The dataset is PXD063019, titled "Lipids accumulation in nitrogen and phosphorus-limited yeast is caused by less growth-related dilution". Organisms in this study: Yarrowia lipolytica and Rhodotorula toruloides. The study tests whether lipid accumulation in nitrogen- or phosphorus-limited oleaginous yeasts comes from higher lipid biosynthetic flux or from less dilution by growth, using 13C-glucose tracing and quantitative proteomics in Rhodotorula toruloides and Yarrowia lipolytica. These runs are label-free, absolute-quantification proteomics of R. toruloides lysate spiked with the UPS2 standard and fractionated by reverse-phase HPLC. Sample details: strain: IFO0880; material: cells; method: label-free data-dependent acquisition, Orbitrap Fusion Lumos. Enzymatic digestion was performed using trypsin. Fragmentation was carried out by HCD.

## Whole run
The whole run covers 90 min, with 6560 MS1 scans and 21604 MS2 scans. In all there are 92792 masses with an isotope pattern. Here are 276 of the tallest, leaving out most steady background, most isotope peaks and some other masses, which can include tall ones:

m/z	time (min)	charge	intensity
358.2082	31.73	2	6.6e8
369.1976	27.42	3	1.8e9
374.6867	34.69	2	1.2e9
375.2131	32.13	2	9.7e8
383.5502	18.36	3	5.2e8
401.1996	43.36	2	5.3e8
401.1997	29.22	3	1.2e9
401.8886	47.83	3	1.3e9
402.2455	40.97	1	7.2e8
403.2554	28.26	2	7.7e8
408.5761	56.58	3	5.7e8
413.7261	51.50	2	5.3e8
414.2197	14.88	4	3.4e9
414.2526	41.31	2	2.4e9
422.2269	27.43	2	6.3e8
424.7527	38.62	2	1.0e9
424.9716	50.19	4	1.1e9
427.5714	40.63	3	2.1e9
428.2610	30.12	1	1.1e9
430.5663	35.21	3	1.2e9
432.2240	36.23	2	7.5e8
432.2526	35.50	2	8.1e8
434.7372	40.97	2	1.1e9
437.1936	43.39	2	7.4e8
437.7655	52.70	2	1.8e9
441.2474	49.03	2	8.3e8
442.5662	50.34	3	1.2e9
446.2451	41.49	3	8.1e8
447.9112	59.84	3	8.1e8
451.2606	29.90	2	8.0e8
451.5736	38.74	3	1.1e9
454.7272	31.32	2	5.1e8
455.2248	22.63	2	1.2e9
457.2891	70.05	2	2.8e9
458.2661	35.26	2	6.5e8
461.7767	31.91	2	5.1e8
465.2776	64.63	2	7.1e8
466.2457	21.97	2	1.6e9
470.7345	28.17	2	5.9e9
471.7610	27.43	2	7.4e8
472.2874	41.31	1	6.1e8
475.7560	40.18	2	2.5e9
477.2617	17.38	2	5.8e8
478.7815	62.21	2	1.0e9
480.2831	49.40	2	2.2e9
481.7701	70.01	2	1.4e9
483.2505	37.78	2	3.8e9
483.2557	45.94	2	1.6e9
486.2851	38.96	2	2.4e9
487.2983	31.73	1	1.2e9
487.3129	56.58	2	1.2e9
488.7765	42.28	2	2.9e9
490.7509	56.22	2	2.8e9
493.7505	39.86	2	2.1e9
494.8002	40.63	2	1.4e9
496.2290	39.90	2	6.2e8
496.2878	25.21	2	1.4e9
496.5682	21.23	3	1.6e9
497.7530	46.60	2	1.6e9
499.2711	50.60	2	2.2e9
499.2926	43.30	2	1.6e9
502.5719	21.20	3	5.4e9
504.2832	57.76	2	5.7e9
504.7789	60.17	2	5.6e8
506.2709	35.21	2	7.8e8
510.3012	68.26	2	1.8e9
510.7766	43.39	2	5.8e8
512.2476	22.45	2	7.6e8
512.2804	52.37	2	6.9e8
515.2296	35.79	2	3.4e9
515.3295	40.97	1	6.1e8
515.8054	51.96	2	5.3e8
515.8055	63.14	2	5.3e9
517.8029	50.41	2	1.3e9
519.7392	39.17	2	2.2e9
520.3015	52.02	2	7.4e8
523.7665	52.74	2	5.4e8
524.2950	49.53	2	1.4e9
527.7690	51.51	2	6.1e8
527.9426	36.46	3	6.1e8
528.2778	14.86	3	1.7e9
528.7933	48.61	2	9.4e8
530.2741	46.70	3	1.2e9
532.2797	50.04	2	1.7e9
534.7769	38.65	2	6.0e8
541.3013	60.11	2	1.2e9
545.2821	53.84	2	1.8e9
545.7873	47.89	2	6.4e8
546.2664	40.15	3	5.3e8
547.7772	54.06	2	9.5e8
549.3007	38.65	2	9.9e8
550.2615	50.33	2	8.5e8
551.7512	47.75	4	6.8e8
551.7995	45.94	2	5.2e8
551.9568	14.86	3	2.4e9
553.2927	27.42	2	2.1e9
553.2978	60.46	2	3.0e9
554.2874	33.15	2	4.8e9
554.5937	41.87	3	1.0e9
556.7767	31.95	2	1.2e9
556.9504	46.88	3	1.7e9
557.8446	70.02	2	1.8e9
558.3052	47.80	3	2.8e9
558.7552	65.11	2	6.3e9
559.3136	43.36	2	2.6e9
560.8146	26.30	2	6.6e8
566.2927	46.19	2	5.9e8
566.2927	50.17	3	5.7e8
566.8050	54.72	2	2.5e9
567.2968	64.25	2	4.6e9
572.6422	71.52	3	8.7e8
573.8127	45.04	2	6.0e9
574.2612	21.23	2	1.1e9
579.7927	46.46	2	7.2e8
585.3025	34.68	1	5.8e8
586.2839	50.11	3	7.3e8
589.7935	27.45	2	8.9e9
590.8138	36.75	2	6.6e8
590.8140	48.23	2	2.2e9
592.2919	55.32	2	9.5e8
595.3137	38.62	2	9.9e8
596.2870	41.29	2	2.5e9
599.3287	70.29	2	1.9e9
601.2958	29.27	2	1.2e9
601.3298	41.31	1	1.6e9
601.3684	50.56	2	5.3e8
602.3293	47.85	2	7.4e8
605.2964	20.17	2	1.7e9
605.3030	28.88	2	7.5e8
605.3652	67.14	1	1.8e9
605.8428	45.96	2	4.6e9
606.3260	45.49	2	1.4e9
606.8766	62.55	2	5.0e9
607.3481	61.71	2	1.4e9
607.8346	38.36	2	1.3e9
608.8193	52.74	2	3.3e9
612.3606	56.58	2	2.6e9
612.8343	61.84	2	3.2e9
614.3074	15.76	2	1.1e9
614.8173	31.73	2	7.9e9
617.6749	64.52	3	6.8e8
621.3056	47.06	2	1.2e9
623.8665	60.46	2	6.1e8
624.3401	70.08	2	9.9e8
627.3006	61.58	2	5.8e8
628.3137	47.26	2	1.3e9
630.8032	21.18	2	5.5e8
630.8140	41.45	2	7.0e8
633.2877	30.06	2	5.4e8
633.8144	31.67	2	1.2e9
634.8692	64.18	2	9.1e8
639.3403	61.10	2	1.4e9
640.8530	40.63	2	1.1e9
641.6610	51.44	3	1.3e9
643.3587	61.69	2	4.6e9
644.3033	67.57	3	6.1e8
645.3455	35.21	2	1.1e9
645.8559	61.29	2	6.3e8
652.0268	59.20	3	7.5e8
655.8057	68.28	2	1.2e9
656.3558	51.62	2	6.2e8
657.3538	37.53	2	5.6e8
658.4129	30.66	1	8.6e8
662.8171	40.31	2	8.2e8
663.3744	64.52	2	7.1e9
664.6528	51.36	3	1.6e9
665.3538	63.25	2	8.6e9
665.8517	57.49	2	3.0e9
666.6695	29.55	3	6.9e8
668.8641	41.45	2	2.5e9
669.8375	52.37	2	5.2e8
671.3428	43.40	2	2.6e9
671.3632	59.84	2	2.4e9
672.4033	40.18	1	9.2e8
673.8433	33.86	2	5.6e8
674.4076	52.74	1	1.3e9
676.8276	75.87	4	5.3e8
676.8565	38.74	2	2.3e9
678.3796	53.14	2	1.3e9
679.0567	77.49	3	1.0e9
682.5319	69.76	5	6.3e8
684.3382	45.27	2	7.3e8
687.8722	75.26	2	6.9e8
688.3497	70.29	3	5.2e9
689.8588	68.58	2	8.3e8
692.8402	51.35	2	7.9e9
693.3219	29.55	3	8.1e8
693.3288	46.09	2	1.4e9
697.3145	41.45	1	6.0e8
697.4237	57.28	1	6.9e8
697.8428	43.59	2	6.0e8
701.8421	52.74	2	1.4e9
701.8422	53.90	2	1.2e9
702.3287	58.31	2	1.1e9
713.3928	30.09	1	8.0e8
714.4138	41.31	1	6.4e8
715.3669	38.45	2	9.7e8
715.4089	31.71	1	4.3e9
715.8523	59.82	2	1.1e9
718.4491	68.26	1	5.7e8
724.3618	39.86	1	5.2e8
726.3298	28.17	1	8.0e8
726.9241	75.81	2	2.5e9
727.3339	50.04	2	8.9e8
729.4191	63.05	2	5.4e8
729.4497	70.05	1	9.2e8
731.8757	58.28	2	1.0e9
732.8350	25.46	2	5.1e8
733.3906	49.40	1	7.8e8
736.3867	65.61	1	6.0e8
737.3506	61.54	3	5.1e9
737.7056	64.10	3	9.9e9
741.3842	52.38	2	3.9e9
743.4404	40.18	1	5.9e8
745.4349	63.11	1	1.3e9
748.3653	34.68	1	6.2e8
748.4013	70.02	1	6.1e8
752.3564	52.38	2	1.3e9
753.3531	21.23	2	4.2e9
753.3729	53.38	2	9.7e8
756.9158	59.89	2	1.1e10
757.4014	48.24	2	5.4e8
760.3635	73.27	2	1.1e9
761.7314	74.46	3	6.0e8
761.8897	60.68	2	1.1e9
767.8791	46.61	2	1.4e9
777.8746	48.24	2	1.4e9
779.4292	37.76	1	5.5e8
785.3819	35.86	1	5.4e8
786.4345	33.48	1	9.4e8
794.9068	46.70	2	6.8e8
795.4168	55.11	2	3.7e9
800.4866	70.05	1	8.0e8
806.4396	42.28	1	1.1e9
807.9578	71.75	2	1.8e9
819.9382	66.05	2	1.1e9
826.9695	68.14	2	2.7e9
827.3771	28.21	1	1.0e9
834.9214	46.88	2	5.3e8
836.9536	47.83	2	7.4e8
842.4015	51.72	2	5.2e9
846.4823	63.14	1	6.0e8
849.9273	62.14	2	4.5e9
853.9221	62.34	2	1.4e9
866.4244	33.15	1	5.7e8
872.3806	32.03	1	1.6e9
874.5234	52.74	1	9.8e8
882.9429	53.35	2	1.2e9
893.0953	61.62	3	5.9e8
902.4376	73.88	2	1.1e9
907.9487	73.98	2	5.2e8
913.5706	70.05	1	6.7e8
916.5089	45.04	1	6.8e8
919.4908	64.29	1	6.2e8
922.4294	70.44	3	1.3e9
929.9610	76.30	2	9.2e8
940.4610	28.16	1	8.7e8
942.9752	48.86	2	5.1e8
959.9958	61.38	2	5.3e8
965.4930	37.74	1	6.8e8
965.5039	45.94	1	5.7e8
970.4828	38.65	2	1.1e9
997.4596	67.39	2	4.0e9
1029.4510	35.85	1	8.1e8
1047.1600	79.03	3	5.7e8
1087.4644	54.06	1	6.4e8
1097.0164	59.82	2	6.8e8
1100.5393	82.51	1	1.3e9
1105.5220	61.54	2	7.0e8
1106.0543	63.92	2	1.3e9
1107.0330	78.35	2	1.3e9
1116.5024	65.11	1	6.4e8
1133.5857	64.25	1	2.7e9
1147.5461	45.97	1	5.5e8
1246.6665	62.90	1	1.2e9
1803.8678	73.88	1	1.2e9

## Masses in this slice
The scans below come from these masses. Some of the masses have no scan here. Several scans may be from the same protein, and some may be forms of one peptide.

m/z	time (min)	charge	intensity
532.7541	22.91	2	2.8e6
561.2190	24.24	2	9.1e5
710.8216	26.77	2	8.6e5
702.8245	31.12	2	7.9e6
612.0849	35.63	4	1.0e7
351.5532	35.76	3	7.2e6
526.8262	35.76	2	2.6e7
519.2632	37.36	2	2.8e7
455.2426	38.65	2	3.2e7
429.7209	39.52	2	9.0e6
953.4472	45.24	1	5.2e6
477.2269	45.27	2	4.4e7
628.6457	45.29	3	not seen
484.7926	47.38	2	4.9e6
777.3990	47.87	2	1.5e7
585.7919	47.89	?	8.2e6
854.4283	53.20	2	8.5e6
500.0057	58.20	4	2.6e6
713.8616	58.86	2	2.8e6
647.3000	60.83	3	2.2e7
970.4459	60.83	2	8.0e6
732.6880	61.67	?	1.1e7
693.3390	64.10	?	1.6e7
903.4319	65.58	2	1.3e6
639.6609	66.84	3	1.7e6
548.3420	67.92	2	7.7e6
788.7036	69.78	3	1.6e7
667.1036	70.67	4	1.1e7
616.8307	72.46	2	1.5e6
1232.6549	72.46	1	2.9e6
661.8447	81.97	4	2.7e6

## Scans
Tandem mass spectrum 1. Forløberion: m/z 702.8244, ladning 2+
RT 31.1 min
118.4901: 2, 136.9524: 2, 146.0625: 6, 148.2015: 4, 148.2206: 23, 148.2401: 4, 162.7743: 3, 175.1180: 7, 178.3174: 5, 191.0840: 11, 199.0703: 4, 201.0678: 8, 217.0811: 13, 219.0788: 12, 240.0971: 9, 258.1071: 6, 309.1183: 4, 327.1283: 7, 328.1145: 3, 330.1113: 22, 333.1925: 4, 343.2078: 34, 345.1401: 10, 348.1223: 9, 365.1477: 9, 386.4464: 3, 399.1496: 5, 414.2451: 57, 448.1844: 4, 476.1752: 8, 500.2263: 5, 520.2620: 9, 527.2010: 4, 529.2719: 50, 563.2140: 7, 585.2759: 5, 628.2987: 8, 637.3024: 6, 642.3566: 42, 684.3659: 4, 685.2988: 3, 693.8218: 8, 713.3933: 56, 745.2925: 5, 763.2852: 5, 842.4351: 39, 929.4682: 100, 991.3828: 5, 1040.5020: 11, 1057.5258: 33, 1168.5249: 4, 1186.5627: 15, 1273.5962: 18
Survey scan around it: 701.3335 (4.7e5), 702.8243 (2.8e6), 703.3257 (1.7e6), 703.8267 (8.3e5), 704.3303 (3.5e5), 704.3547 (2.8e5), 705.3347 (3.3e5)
Peptide matches:
1. MSEQSEALDAPAR	0.99
Source protein: Proteophosphoglycan ppg4 (FGENESH: predicted gene_14.54, A0A0K3CNS1)
Annotation: y1 175.12, a2 191.08, int. SE-H2O 199.07, b2-H2O 201.07, int. SE 217.08, b2 219.08, int. EQ-H2O 240.10, int. EQ 258.11, int. SEQ-H2O 327.13, b3-H2O 330.11, y3 343.21, int. SEQ 345.14, b3 348.12, y4 414.25, a4 448.18, b4 476.18, y10-H2O²⁺ 520.26, y5 529.27, b5 563.21, y11-NH3²⁺ 585.28, y12-H2O²⁺ 628.30, y12²⁺ 637.30, y6 642.36, precursor-H2O²⁺ 693.82, y7 713.39, b7 763.29, y8 842.44, y9 929.47, y10-NH3 1040.50, y10 1057.53, y11 1186.56, y12 1273.60

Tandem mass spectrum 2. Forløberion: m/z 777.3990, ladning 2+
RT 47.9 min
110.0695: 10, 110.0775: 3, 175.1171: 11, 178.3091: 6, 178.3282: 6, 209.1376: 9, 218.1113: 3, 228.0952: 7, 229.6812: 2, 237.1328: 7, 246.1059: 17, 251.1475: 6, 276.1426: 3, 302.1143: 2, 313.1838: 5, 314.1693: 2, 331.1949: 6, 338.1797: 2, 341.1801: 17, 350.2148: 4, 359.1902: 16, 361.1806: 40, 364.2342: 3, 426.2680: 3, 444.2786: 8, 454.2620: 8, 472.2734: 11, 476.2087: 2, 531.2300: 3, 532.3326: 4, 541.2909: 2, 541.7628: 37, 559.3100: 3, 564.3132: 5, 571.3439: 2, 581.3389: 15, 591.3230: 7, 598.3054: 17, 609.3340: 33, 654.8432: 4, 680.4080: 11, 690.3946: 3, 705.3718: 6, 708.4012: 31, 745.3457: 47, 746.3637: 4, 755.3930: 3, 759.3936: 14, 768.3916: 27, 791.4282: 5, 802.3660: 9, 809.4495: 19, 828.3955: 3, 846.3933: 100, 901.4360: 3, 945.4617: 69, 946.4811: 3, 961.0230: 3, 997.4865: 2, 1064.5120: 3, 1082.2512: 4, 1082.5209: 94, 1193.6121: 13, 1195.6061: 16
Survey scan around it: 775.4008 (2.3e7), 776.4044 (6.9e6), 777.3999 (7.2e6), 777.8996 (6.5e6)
Peptide matches: no peptide assigned

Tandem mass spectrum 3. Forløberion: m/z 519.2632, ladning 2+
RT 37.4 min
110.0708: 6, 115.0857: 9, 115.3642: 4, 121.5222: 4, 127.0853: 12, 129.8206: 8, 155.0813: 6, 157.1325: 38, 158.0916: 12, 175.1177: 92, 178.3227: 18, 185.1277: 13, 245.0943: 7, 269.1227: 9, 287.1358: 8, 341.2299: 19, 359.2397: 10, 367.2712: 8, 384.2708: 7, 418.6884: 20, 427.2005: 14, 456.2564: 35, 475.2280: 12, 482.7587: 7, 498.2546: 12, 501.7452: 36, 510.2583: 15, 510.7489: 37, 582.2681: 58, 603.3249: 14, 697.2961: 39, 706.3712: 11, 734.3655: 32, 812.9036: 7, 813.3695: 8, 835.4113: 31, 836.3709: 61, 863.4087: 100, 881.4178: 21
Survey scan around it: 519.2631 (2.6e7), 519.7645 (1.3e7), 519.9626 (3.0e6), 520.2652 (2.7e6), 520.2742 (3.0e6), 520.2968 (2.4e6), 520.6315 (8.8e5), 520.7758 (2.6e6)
Peptide matches:
1. AIRDFMER	0.99
Source protein: NADP-dependent oxidoreductase domain-containing protein (AAT19DRAFT_14213, A0A2T0AB09)
Annotation: a2 157.13, y1-NH3 158.09, y1 175.12, b2 185.13, y2-NH3 287.14, b3 341.23, y6-NH3²⁺ 418.69, y6²⁺ 427.20, b4 456.26, y7-NH3²⁺ 475.23, precursor-H2O²⁺ 510.26, precursor-NH3²⁺ 510.75, y4 582.27, b5 603.32, y5 697.30, a6 706.37, b6 734.37, a7 835.41, y6-NH3 836.37, b7 863.41

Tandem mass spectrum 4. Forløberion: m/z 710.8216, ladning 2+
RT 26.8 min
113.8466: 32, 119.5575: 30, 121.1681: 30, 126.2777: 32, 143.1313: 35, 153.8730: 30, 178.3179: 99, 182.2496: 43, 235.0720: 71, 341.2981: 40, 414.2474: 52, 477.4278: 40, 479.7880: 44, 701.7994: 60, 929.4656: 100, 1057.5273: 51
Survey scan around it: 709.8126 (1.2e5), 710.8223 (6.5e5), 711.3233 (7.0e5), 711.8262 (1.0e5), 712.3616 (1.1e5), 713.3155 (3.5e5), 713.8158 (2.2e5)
Compared with scan 1, the neutral mass is about 15.99 Da heavier. Recurring here: that scan's y4, y9 and y10. Moved by the same mass: scan 1's b2 to 235.07.
Peptide matches:
1. M[Oxidation]SEQSEALDAPAR	0.90
Source protein: Proteophosphoglycan ppg4 (FGENESH: predicted gene_14.54, A0A0K3CNS1)
Annotation: b2 235.07, y4 414.25, y9 929.47, y10 1057.53

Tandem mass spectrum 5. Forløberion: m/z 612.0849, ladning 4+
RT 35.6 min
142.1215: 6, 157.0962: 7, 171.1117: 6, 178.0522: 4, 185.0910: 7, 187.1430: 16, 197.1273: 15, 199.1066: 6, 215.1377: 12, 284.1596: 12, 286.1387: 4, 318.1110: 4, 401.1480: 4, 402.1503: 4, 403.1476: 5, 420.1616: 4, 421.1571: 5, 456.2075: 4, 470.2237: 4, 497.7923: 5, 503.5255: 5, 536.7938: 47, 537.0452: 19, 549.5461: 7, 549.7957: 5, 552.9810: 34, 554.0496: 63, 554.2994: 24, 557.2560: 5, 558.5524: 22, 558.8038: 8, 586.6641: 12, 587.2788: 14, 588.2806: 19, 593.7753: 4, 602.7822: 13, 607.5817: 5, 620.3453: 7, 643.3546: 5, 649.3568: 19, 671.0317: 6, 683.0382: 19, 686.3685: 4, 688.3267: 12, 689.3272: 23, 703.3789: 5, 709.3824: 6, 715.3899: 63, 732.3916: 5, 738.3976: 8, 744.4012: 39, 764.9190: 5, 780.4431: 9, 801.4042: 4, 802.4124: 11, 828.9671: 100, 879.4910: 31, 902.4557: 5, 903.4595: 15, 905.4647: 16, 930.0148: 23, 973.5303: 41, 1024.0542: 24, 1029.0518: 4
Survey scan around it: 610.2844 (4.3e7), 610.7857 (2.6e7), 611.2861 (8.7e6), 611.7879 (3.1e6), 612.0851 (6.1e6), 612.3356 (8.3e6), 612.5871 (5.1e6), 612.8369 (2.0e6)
Peptide matches:
1. LTSPTSTTPPRPQSPAGLQRPQK	0.90
Source protein: RHTO0S01e14730g1_1 (RHTO0S_01e14730g, A0A061AN10)
Annotation: int. SP-CO 157.10, int. GL 171.11, int. SP 185.09, a2 187.14, b2-H2O 197.13, int. PT 199.11, b2 215.14, b3-H2O 284.16, int. TSP 286.14, y9²⁺ 497.79, y20⁴⁺ 536.79, y20⁴⁺ 13C 537.05, y15³⁺ 552.98, y21⁴⁺ 558.55, y21⁴⁺ 13C 558.80, y16³⁺ 586.66, precursor-H2O⁴⁺ 607.58, y17³⁺ 620.35, y18³⁺ 649.36, y19³⁺ 683.04, y20³⁺ 715.39, y21³⁺ 744.40, y14²⁺ 780.44, y15²⁺ 828.97, y16²⁺ 879.49, y17²⁺ 930.01, y18²⁺ 973.53, y19²⁺ 1024.05

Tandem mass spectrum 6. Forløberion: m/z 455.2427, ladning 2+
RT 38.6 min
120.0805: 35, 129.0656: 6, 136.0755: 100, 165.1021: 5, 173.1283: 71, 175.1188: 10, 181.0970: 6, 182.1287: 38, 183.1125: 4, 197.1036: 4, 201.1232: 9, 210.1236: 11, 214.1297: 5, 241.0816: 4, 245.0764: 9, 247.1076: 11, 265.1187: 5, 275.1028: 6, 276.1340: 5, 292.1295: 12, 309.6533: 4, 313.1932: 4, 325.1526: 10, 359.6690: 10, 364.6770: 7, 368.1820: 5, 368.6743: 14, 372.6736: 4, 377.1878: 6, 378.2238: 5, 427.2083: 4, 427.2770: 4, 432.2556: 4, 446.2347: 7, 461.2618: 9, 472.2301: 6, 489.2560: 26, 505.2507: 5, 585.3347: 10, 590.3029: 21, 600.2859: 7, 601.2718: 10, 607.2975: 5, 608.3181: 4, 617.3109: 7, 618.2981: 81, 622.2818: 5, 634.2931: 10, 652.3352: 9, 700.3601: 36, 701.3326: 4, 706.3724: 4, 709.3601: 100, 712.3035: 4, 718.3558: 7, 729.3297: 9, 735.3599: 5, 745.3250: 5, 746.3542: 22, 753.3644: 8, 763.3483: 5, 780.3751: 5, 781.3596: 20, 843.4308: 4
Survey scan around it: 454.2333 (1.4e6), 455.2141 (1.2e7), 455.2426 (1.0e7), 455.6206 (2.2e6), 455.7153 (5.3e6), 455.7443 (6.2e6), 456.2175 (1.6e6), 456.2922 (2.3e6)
Peptide matches:
1. SIGGYSLGR	0.35
2. other	0.65
Source protein: Protein kinase domain-containing protein (AAT19DRAFT_10796, A0A2S9ZXY8), if the peptide is right
Annotation: Y immonium 136.08, a2 173.13, y1 175.12, b2-H2O 183.11, b2 201.12, y2-H2O 214.13, y4 432.26, precursor-H2O²⁺ 446.23, y6 652.34, y7 709.36, b8 735.36

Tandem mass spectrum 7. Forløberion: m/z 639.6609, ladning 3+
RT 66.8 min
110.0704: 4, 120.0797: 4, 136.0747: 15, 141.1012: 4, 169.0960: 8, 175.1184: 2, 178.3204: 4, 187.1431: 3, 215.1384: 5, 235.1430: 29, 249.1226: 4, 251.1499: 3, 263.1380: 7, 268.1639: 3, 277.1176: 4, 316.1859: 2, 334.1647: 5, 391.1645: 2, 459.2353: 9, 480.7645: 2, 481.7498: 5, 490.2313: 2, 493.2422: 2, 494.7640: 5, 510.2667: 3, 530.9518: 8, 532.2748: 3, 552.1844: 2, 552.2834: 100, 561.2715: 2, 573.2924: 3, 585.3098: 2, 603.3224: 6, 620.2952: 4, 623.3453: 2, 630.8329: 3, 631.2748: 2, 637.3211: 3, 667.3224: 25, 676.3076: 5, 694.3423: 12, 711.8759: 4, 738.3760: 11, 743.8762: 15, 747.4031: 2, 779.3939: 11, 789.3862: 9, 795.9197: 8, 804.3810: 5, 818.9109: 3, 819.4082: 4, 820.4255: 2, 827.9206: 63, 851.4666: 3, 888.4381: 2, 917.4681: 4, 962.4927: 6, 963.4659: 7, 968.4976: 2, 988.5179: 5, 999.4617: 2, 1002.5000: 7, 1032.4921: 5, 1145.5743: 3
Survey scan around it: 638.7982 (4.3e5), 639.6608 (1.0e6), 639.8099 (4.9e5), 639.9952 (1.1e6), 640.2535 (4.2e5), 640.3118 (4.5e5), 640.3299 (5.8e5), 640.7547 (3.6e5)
Peptide matches:
1. YVPAVNQIDLHPFM[Oxidation]TR	0.99
Source protein: NADP-dependent oxidoreductase domain-containing protein (AAT19DRAFT_14213, A0A2T0AB09)
Annotation: H immonium 110.07, F immonium 120.08, Y immonium 136.07, int. PA-CO 141.10, int. PA 169.10, y1 175.12, a2 235.14, int. LH 251.15, b2 263.14, int. VPA 268.16, y5²⁺ 334.16, y7²⁺ 459.24, int. PAVNQ 510.27, y14³⁺ 552.28, y9²⁺ 573.29, y15³⁺ 585.31, y5-CH4SO 603.32, y10²⁺ 637.32, y5 667.32, y11²⁺ 694.34, y12-CH4SO²⁺ 711.88, y12²⁺ 743.88, y13²⁺ 779.39, y14-CH4SO²⁺ 795.92, y6 804.38, y14-H2O²⁺ 818.91, y14-NH3²⁺ 819.41, y14²⁺ 827.92, y7 917.47, y8-CH4SO 968.50, y8 1032.49, y9 1145.57

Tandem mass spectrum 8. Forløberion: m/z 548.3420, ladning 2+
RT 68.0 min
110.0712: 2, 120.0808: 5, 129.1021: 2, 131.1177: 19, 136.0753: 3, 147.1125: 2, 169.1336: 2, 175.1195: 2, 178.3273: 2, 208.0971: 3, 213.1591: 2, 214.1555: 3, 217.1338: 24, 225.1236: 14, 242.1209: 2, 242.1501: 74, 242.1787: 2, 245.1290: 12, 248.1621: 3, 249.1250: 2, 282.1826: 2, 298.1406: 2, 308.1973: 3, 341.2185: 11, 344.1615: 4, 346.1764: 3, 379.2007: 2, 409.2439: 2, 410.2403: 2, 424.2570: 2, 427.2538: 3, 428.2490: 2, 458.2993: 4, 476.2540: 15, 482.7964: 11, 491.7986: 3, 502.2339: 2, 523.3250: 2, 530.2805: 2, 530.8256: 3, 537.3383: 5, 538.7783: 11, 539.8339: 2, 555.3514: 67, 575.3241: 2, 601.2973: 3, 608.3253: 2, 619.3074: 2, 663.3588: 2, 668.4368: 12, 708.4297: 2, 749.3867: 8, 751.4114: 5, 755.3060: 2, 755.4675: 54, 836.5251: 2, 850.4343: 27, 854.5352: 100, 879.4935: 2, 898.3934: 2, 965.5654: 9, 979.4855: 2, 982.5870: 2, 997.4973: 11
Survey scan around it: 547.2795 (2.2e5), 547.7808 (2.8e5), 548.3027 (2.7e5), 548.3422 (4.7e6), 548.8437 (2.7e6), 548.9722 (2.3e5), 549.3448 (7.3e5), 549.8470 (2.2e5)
Peptide matches:
1. LQVSLPPLTK	0.99
Source protein: Putative Zuotin (FGENESH: predicted gene_12.236, A0A0K3CP08)
Annotation: y1-H2O 129.10, y1 147.11, a2 214.16, b2-NH3 225.12, b2 242.15, y2 248.16, int. LPP 308.20, b3 341.22, int. PPLT 409.24, b4-H2O 410.24, b4 428.25, y4 458.30, y9-H2O²⁺ 482.80, y9²⁺ 491.80, b5-H2O 523.33, y5-H2O 537.34, precursor-NH3²⁺ 539.83, y5 555.35, y6 668.44, y7 755.47, y8-H2O 836.53, y8 854.54, y9-NH3 965.57, y9 982.59

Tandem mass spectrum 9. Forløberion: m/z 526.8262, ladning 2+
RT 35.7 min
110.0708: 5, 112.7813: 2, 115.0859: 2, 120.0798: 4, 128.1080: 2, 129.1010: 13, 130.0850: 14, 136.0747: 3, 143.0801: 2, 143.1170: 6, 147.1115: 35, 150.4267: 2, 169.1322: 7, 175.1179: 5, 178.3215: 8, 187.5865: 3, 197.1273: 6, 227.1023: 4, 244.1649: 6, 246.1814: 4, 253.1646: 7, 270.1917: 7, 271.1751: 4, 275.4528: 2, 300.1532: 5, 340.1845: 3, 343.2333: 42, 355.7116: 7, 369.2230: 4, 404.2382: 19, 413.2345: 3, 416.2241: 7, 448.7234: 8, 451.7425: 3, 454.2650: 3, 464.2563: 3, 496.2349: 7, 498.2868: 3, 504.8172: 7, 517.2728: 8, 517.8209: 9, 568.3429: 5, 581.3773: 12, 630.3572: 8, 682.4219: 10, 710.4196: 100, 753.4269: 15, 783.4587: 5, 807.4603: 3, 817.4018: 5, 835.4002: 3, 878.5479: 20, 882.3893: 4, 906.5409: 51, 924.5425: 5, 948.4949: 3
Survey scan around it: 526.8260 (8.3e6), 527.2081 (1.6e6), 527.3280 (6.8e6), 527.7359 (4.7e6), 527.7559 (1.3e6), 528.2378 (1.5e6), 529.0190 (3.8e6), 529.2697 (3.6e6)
Peptide matches:
1. IRTPLEPVK	0.99
Source protein: tRNA nucleotidyltransferase (AAT19DRAFT_8546, A0A2T0AHJ2)
Annotation: y1-H2O 129.10, y1-NH3 130.09, y1 147.11, int. PV-CO 169.13, int. PV 197.13, int. EP 227.10, y2 246.18, b2-NH3 253.16, b2 270.19, int. PLE 340.18, y3 343.23, b6²⁺ 355.71, b7²⁺ 404.24, y4-H2O 454.27, precursor-H2O²⁺ 517.82, y5-NH3 568.34, b5 581.38, y6 682.42, b6 710.42, y7 783.46, b7 807.46, a8 878.55, b8 906.54

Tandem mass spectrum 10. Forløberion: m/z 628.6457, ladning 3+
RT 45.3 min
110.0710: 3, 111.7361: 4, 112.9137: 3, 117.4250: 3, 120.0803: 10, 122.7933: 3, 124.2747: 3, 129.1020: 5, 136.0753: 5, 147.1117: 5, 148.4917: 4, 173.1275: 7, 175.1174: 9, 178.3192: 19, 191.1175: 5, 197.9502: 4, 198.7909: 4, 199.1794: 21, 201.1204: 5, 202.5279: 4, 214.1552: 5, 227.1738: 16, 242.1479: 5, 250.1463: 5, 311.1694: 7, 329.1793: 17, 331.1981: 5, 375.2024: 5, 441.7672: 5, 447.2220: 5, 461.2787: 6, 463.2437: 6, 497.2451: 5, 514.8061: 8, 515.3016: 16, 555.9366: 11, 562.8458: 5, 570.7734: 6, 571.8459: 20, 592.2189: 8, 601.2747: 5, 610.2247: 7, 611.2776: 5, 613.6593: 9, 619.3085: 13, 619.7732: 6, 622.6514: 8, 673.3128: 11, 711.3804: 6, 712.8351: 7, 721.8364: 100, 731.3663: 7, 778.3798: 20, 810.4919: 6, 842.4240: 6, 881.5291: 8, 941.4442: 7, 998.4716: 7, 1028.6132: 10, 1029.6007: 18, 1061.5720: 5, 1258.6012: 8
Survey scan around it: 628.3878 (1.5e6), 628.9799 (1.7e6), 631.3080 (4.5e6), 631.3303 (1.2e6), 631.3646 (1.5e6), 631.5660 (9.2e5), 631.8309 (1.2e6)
Peptide matches:
1. LSQLPSPYGHSDGEGIAR	0.90
Source protein: General negative regulator of transcription subunit 1 (Rt10032_c17g5878, A0A511KNE0)
Annotation: H immonium 110.07, Y immonium 136.08, a2 173.13, y1 175.12, b2 201.12, int. GIA 242.15, b3-H2O 311.17, b3 329.18, precursor-H2O³⁺ 622.65, y13²⁺ 673.31, y14-H2O²⁺ 712.84, y14²⁺ 721.84, y15²⁺ 778.38, y16²⁺ 842.42, y9 941.44, y10 998.47, y12 1258.60

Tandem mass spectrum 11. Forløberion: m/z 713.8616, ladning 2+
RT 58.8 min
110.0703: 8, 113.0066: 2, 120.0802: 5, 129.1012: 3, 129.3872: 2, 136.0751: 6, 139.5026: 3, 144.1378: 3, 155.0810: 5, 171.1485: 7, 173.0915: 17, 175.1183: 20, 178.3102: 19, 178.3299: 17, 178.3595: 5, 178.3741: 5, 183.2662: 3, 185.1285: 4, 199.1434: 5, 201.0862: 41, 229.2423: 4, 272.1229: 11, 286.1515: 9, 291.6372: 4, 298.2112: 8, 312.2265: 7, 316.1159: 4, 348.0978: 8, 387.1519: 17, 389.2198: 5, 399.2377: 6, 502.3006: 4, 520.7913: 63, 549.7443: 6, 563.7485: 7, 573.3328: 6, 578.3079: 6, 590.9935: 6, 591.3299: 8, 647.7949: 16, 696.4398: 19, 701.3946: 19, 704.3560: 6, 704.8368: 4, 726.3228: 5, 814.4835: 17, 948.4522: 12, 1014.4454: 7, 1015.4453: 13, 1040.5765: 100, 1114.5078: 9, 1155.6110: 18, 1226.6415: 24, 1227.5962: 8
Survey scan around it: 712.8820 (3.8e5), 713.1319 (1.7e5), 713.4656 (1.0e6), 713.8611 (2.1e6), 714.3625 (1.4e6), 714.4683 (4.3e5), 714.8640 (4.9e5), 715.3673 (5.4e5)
Peptide matches:
1. AEADPEIQALVDR	0.99
Source protein: glycine hydroxymethyltransferase (FGENESH: predicted gene_10.321, A0A0K3CKY5)
Annotation: a2 173.09, y1 175.12, int. AL 185.13, b2 201.09, b3 272.12, int. EAD 316.12, b4 387.15, y3 389.22, y4 502.30, y9²⁺ 520.79, y5 573.33, y10²⁺ 578.31, y6 701.39, b7 726.32, y7 814.48, y9 1040.58, y10 1155.61, y11 1226.64

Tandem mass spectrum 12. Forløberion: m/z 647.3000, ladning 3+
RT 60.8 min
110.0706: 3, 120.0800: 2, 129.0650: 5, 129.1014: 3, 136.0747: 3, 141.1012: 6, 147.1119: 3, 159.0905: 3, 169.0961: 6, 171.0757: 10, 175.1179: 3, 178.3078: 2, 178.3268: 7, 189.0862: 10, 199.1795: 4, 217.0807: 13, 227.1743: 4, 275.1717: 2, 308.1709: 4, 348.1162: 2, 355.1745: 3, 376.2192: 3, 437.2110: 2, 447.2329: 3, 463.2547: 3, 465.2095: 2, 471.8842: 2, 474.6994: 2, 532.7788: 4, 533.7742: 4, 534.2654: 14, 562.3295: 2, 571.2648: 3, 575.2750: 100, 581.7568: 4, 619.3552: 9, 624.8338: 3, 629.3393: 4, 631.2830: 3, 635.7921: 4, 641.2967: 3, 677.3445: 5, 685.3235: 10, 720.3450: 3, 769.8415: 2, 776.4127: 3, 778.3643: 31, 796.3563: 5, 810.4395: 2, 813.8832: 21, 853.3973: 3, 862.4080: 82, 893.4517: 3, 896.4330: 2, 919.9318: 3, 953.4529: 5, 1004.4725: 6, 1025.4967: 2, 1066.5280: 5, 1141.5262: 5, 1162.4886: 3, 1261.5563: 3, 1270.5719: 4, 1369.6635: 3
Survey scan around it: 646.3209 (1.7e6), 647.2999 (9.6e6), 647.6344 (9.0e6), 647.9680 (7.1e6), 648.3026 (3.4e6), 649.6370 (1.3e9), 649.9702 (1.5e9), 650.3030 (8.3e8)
Peptide matches:
1. TDPAWVEHC[Nethylmaleimide]VDVSTQK	0.99
Source protein: NADP-dependent oxidoreductase domain-containing protein (AAT19DRAFT_14213, A0A2T0AB09)
Annotation: H immonium 110.07, y1-H2O 129.10, int. PA-CO 141.10, y1 147.11, W immonium 159.09, int. PA 169.10, a2 189.09, b2 217.08, y2 275.17, int. PAW 355.17, y3 376.22, y4 463.25, y5 562.33, y9²⁺ 571.26, y14³⁺ 575.28, y10²⁺ 635.79, precursor-H2O³⁺ 641.30, y6 677.34, y11²⁺ 685.32, int. PAWVEH 720.35, y12-NH3²⁺ 769.84, y7 776.41, y12²⁺ 778.36, y13²⁺ 813.88, y14-H2O²⁺ 853.40, y14²⁺ 862.41, y15²⁺ 919.93, y8 1004.47, y9 1141.53, y10 1270.57, y11 1369.66

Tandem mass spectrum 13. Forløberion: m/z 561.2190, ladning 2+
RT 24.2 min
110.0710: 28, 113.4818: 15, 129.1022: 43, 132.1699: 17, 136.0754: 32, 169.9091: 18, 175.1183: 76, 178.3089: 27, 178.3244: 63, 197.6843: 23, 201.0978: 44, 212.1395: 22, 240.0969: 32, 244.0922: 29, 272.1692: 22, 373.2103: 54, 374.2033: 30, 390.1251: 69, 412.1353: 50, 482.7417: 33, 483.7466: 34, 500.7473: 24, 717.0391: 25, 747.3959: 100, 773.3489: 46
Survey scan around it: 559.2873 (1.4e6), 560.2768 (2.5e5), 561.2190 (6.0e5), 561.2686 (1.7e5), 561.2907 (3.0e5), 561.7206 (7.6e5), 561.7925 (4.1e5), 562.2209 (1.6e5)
Peptide matches: no peptide assigned

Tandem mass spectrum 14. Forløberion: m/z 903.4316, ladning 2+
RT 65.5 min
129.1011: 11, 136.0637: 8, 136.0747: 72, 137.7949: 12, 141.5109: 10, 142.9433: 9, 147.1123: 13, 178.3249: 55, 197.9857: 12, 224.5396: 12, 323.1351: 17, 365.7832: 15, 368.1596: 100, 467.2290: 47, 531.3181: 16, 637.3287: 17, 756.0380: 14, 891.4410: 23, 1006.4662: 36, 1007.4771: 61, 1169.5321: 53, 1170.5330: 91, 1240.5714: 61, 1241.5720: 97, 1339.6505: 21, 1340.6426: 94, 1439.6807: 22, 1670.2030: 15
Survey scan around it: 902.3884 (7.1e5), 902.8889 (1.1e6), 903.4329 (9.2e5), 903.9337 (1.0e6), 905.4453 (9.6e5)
Peptide matches:
1. GFYVVAYDGSTDEAALK	0.99
Source protein: Uncharacterized protein (FGENESH: predicted gene_6.189, A0A0K3CJQ9)
Annotation: y1-H2O 129.10, Y immonium 136.07, y1 147.11, b3 368.16, b4 467.23, y5 531.32, b6 637.33, y9 891.44, y10 1006.47, y11 1169.53, y12 1240.57, y13 1339.65

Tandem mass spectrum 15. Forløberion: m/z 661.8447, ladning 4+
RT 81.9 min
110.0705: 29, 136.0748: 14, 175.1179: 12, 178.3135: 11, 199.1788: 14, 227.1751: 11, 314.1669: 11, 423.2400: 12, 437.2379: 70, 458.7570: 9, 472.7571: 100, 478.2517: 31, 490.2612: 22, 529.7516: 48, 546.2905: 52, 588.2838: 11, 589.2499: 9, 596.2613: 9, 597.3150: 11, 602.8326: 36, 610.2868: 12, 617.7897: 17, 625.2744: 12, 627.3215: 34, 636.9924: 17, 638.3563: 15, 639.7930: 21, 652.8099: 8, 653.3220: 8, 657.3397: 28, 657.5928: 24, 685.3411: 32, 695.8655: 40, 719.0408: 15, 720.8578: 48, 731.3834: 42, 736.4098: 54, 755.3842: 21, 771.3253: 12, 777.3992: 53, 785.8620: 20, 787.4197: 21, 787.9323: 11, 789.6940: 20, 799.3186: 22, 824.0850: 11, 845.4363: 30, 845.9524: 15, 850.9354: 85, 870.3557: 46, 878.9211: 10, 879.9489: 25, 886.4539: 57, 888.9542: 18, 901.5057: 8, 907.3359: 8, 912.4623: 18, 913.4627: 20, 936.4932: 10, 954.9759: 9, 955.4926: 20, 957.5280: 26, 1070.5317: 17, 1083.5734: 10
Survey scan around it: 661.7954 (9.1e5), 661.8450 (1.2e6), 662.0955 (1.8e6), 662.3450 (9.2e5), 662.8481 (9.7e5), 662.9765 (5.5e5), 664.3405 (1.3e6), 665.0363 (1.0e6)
Peptide matches:
1. [Acetyl]-AARPVAQHAFLADALDSLQHSVER	0.99
Source protein: Uncharacterized protein (FGENESH: predicted gene_6.189, A0A0K3CJQ9)
Annotation: H immonium 110.07, y1 175.12, y5²⁺ 314.17, b8²⁺ 437.24, b9²⁺ 472.76, y8²⁺ 478.25, y4 490.26, b10²⁺ 546.29, b11²⁺ 602.83, y5 627.32, y17³⁺ 636.99, b12²⁺ 638.36, precursor-H2O⁴⁺ 657.34, precursor-NH3⁴⁺ 657.59, y12²⁺ 685.34, b13²⁺ 695.87, b20³⁺ 719.04, y13²⁺ 720.86, b14²⁺ 731.38, b7 736.41, y6 755.38, y14²⁺ 777.40, b15²⁺ 787.93, b23³⁺ 824.09, b16²⁺ 845.44, y15²⁺ 850.94, b17-H2O²⁺ 879.95, y16²⁺ 886.45, b17²⁺ 888.95, b18-H2O²⁺ 936.49, y17²⁺ 954.98, y8 955.49, y9 1070.53

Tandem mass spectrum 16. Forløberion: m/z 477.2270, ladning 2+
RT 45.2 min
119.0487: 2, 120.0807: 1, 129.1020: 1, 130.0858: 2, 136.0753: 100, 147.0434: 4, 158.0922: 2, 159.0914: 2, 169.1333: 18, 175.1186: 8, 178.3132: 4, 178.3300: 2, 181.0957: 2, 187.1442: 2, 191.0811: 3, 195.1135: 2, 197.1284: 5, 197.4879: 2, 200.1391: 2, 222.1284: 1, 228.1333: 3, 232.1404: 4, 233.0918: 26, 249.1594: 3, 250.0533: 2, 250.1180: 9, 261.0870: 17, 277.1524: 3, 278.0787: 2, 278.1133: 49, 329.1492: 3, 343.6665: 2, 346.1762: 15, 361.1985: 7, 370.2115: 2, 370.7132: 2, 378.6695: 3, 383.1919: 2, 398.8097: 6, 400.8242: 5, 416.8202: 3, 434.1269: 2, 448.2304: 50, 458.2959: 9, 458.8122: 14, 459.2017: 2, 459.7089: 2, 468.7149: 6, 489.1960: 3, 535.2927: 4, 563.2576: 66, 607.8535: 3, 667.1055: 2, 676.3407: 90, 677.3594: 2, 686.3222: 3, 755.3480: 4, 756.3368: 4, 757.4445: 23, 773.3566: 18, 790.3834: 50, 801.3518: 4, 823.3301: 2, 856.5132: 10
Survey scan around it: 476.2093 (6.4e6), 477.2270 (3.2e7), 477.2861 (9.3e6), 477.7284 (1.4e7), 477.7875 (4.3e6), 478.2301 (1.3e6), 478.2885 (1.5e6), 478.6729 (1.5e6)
Peptide matches:
1. YNIDSWR	0.99
Source protein: Putative Zuotin (FGENESH: predicted gene_12.236, A0A0K3CP08)
Annotation: Y immonium 136.08, y1-NH3 158.09, W immonium 159.09, y1 175.12, int. NI-CO 200.14, int. NI 228.13, a2 250.12, b2-NH3 261.09, b2 278.11, y2 361.20, y3 448.23, precursor-NH3²⁺ 468.71, b4-NH3 489.20, y4 563.26, y5 676.34, y6-NH3 773.36, y6 790.38

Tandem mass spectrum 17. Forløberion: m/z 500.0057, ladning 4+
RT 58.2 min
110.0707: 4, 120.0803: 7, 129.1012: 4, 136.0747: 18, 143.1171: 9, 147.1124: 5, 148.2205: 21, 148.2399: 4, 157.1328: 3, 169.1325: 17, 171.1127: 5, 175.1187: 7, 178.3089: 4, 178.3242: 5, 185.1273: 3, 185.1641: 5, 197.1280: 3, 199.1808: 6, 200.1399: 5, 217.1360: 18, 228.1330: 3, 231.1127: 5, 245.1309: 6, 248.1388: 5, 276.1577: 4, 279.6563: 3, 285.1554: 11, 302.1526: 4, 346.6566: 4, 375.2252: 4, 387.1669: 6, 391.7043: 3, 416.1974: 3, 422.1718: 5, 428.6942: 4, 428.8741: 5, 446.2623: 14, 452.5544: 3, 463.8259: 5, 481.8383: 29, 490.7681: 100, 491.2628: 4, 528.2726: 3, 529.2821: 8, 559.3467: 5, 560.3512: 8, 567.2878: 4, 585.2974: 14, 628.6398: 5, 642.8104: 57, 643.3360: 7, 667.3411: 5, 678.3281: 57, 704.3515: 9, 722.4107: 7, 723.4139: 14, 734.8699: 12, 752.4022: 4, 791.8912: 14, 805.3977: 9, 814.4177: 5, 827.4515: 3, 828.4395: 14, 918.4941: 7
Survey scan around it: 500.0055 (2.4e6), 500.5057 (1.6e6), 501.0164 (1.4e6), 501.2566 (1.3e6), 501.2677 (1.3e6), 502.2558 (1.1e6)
Peptide matches:
1. IMGLNLADGGHLTHGAYTR	0.99
Source protein: glycine hydroxymethyltransferase (FGENESH: predicted gene_10.321, A0A0K3CKY5)
Annotation: H immonium 110.07, Y immonium 136.07, int. GL-CO 143.12, int. LA-CO 157.13, int. GL 171.11, y1 175.12, int. LA 185.13, int. LN-CO 200.14, a2 217.14, int. LN 228.13, b2 245.13, int. GLN 285.16, b3 302.15, int. MGLN 416.20, y12³⁺ 428.87, y13³⁺ 452.55, y9²⁺ 528.27, b5 529.28, y5 567.29, y11²⁺ 585.30, y18³⁺ 628.64, y12²⁺ 642.81, y13²⁺ 678.33, y6 704.35, y14²⁺ 734.87, y15²⁺ 791.89, y7 805.40, b8 828.44, y8 918.49

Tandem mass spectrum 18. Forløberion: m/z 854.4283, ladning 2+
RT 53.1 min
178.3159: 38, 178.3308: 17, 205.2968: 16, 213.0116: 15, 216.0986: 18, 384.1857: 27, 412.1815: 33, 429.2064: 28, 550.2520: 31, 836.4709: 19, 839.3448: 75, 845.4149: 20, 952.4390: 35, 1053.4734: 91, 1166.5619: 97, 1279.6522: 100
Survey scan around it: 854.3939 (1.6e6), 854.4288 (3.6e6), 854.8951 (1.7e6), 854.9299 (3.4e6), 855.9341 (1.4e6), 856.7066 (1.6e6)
Peptide matches:
1. QSNVILTISSDSGGSSR	0.90
Source protein: Proteophosphoglycan ppg4 (FGENESH: predicted gene_14.54, A0A0K3CNS1)
Annotation: b2 216.10, b4-NH3 412.18, b4 429.21, y6 550.25, y9 839.34, precursor-H2O²⁺ 845.41, y10 952.44, y11 1053.47, y12 1166.56, y13 1279.65

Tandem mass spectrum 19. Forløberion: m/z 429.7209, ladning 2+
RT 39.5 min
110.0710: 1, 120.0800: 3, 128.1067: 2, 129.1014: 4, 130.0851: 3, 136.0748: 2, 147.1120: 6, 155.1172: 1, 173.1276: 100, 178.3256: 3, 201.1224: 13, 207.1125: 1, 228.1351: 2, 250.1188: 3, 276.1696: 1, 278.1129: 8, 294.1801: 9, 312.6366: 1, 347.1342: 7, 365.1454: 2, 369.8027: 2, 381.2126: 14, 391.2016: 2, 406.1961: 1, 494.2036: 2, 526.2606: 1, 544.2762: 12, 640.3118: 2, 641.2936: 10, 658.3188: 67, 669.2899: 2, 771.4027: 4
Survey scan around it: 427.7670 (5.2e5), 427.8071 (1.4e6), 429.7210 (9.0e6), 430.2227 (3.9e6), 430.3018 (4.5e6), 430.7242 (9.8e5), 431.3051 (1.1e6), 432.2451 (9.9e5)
Peptide matches:
1. SLNYSFK	0.99
Source protein: Uncharacterized protein (FGENESH: predicted gene_6.189, A0A0K3CJQ9)
Annotation: F immonium 120.08, y1-H2O 129.10, y1-NH3 130.09, Y immonium 136.07, y1 147.11, a2 173.13, b2 201.12, int. LN 228.14, int. NY-CO 250.12, y2-H2O 276.17, int. NY 278.11, y2 294.18, int. NYS-H2O 347.13, int. NYS 365.15, y3 381.21, y4-H2O 526.26, y4 544.28, y5-H2O 640.31, y5-NH3 641.29, y5 658.32, y6 771.40

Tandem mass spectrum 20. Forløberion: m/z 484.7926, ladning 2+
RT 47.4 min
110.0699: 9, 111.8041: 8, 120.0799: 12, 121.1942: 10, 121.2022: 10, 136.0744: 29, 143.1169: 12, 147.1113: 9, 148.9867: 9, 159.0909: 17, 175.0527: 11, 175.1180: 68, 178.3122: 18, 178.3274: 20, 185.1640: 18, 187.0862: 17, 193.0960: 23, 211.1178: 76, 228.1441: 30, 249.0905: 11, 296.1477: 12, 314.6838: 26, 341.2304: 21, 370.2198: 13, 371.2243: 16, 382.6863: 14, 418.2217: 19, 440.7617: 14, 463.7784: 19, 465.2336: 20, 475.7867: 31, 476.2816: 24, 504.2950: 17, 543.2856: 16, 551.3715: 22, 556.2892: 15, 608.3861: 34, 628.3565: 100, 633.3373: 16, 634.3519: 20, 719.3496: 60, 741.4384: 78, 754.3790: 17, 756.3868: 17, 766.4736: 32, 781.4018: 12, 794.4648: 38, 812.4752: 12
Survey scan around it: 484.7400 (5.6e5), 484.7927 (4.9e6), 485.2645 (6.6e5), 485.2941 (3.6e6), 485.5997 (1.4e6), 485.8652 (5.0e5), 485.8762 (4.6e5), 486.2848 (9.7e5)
Peptide matches:
1. ARLPLGWR	0.85
2. other	0.15
Source protein: NADH dehydrogenase [ubiquinone] 1 beta subcomplex subunit 7 (FGENESH: predicted gene_5.289, A0A0K3CDA9)
Annotation: W immonium 159.09, y1 175.12, b2-NH3 211.12, b2 228.14, y5²⁺ 314.68, b3 341.23, y6²⁺ 371.22, y3 418.22, y7-NH3²⁺ 440.76, precursor-H2O²⁺ 475.79, precursor-NH3²⁺ 476.28, b5 551.37, b6 608.39, y5 628.36, y6 741.44, a7 766.47, b7 794.46

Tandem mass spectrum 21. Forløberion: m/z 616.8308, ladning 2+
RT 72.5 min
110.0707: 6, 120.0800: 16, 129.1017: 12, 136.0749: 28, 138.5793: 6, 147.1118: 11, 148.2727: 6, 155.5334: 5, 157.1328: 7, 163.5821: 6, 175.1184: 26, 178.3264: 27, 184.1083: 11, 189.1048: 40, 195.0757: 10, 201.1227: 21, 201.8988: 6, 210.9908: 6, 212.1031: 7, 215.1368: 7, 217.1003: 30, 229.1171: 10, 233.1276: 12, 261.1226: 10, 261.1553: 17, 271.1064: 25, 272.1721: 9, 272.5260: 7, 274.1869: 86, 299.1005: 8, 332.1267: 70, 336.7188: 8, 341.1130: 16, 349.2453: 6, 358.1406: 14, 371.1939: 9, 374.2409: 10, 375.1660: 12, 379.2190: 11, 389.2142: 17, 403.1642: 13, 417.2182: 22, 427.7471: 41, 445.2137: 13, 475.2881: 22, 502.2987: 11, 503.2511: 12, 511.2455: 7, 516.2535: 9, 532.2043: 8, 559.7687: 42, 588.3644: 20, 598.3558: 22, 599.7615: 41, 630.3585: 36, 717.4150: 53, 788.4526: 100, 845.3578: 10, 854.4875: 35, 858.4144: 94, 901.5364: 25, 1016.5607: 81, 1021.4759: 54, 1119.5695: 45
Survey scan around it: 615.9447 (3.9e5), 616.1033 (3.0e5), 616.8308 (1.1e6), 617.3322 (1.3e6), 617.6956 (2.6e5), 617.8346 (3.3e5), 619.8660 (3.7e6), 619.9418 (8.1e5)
Peptide matches:
1. LCDLAEITLNK	0.99
Source protein: glycine hydroxymethyltransferase (FGENESH: predicted gene_10.321, A0A0K3CKY5)
Annotation: y1-H2O 129.10, y1 147.11, a2 189.10, b2 217.10, y2 261.16, b3 332.13, y3 374.24, int. CDLA 403.16, a4 417.22, b4 445.21, y4 475.29, b5 516.25, y5 588.36, y6 717.42, y7 788.45, y8 901.54, y9 1016.56, y10 1119.57

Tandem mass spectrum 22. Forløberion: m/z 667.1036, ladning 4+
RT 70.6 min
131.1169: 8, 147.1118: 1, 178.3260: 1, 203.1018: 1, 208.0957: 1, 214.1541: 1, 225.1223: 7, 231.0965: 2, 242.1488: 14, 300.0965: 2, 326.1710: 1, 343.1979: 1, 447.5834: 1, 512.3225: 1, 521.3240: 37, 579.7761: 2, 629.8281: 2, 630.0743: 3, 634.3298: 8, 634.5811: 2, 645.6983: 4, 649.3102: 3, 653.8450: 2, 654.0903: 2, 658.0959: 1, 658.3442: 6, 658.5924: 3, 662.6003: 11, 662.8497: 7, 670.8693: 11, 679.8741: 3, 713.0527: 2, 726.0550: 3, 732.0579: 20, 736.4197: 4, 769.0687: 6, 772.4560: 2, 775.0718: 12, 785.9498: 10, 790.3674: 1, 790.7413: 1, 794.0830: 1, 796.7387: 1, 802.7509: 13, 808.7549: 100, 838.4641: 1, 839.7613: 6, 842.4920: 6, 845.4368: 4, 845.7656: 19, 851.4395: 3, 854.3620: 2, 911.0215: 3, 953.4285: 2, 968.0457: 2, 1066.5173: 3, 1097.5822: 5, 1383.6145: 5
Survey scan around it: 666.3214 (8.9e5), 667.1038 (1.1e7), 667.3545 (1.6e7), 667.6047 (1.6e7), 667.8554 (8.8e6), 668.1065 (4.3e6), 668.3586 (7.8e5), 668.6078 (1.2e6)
Peptide matches:
1. LQTEGSDNHLVLW[Oxidation]DLRPLGLTGSK	0.70
2. other	0.30
Source protein: glycine hydroxymethyltransferase (FGENESH: predicted gene_10.321, A0A0K3CKY5), if the peptide is right
Annotation: y1 147.11, int. TE-CO 203.10, a2 214.15, b2-NH3 225.12, int. TE 231.10, b2 242.15, b3-NH3 326.17, b3 343.20, y10-H2O²⁺ 512.32, y10²⁺ 521.32, y17³⁺ 645.70, precursor-H2O⁴⁺ 662.60, precursor-NH3⁴⁺ 662.85, y12-H2O²⁺ 670.87, y12²⁺ 679.87, y19³⁺ 713.05, y20³⁺ 732.06, y13²⁺ 736.42, y8 772.46, y21³⁺ 775.07, y14²⁺ 785.95, y22³⁺ 808.75, y15²⁺ 842.49, y23³⁺ 851.44, y16²⁺ 911.02, y17²⁺ 968.05, y20²⁺ 1097.58

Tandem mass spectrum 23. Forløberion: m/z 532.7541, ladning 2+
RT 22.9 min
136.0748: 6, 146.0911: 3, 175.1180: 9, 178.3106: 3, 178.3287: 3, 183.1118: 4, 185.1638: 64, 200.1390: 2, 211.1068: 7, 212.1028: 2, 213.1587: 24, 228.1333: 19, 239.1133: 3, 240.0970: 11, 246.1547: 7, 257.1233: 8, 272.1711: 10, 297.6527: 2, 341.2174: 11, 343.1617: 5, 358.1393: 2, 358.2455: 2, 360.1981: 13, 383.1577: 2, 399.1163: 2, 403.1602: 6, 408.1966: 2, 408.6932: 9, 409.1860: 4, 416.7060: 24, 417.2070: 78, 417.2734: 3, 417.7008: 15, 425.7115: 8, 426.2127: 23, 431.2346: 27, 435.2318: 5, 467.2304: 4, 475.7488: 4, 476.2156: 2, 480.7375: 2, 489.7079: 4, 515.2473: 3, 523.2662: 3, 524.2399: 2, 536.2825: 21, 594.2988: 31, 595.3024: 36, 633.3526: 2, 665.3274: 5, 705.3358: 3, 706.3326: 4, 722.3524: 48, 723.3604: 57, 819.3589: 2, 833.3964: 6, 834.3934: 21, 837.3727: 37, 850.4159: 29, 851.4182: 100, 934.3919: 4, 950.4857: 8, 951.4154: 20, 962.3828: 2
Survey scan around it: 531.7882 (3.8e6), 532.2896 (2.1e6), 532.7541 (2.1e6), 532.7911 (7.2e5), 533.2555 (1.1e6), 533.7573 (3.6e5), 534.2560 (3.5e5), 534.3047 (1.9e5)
Peptide matches:
1. LNDGETYPR	0.99
Source protein: NADP-dependent oxidoreductase domain-containing protein (AAT19DRAFT_14213, A0A2T0AB09)
Annotation: Y immonium 136.07, y1 175.12, a2 200.14, b2-NH3 211.11, b2 228.13, y2 272.17, b3 343.16, b4-NH3 383.16, y3 435.23, y8²⁺ 476.22, precursor-NH3²⁺ 524.24, y4 536.28, y5 665.33, y6 722.35, y7-H2O 819.36, y7 837.37, y8-NH3 934.39, y8 951.42
Apparently also in the isolation window: LVQQYANAR, 2+, precursor 531.79. Ions: b2 213.16, y2 246.15, b3 341.22, y3 360.20, y4 431.23, y5 594.30, y7 850.42

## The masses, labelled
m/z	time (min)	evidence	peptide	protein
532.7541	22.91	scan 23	LNDGETYPR	NADP-dependent oxidoreductase domain-containing protein (A0A2T0AB09)
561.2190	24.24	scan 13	not assigned	-
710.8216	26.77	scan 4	M[Oxidation]SEQSEALDAPAR	Proteophosphoglycan ppg4 (A0A0K3CNS1)
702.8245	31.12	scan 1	MSEQSEALDAPAR	Proteophosphoglycan ppg4 (A0A0K3CNS1)
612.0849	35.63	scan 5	LTSPTSTTPPRPQSPAGLQRPQK	RHTO0S01e14730g1_1 (A0A061AN10)
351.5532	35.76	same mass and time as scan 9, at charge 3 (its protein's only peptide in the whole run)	IRTPLEPVK	tRNA nucleotidyltransferase (A0A2T0AHJ2) (rests on one peptide)
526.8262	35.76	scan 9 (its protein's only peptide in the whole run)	IRTPLEPVK	tRNA nucleotidyltransferase (A0A2T0AHJ2) (rests on one peptide)
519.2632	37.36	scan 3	AIRDFMER	NADP-dependent oxidoreductase domain-containing protein (A0A2T0AB09)
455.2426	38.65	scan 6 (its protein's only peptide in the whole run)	SIGGYSLGR (only a guess)	Protein kinase domain-containing protein (A0A2S9ZXY8), if the peptide is right (rests on one peptide)
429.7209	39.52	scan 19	SLNYSFK	Uncharacterized protein (A0A0K3CJQ9)
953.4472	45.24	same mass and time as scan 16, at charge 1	YNIDSWR	Putative Zuotin (A0A0K3CP08)
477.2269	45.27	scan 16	YNIDSWR	Putative Zuotin (A0A0K3CP08)
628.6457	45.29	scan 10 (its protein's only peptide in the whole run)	LSQLPSPYGHSDGEGIAR	General negative regulator of transcription subunit 1 (A0A511KNE0) (rests on one peptide)
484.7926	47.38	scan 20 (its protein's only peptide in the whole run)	ARLPLGWR	NADH dehydrogenase [ubiquinone] 1 beta subcomplex subunit 7 (A0A0K3CDA9) (rests on one peptide)
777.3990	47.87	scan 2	not assigned	-
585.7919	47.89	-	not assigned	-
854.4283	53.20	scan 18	QSNVILTISSDSGGSSR	Proteophosphoglycan ppg4 (A0A0K3CNS1)
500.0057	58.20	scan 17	IMGLNLADGGHLTHGAYTR	glycine hydroxymethyltransferase (A0A0K3CKY5)
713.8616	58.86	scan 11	AEADPEIQALVDR	glycine hydroxymethyltransferase (A0A0K3CKY5)
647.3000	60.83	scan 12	TDPAWVEHC[Nethylmaleimide]VDVSTQK	NADP-dependent oxidoreductase domain-containing protein (A0A2T0AB09)
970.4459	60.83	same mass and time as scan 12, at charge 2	TDPAWVEHC[Nethylmaleimide]VDVSTQK	NADP-dependent oxidoreductase domain-containing protein (A0A2T0AB09)
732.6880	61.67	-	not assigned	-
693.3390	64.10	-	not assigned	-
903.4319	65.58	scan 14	GFYVVAYDGSTDEAALK	Uncharacterized protein (A0A0K3CJQ9)
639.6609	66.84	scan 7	YVPAVNQIDLHPFM[Oxidation]TR	NADP-dependent oxidoreductase domain-containing protein (A0A2T0AB09)
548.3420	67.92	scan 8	LQVSLPPLTK	Putative Zuotin (A0A0K3CP08)
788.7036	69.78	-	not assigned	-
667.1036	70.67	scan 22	LQTEGSDNHLVLW[Oxidation]DLRPLGLTGSK (uncertain)	glycine hydroxymethyltransferase (A0A0K3CKY5), if the peptide is right
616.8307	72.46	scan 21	LCDLAEITLNK	glycine hydroxymethyltransferase (A0A0K3CKY5)
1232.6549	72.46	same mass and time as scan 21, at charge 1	LCDLAEITLNK	glycine hydroxymethyltransferase (A0A0K3CKY5)
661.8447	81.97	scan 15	[Acetyl]-AARPVAQHAFLADALDSLQHSVER	Uncharacterized protein (A0A0K3CJQ9)

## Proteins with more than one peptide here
- Scans 1, 4 and 18: 2 peptides of Proteophosphoglycan ppg4 (FGENESH: predicted gene_14.54, A0A0K3CNS1). These scans cover residues 458-470 and 756-772 of its 807 residues.
- Scans 3, 7, 12 and 23: 4 peptides of NADP-dependent oxidoreductase domain-containing protein (AAT19DRAFT_14213, A0A2T0AB09). These scans cover residues 46-54, 92-99, 118-133 and 192-207 of its 310 residues.
- Scans 8 and 16: 2 peptides of Putative Zuotin (FGENESH: predicted gene_12.236, A0A0K3CP08). These scans cover residues 9-18 and 236-242 of its 458 residues.
- Scans 11, 17 and 21: 3 peptides of glycine hydroxymethyltransferase (FGENESH: predicted gene_10.321, A0A0K3CKY5). These scans cover residues 19-31, 130-148 and 357-367 of its 471 residues. Scan 22 may belong here too.
- Scans 14, 15 and 19: 3 peptides of Uncharacterized protein (FGENESH: predicted gene_6.189, A0A0K3CJQ9). These scans cover residues 2-25, 403-409 and 505-521 of its 643 residues.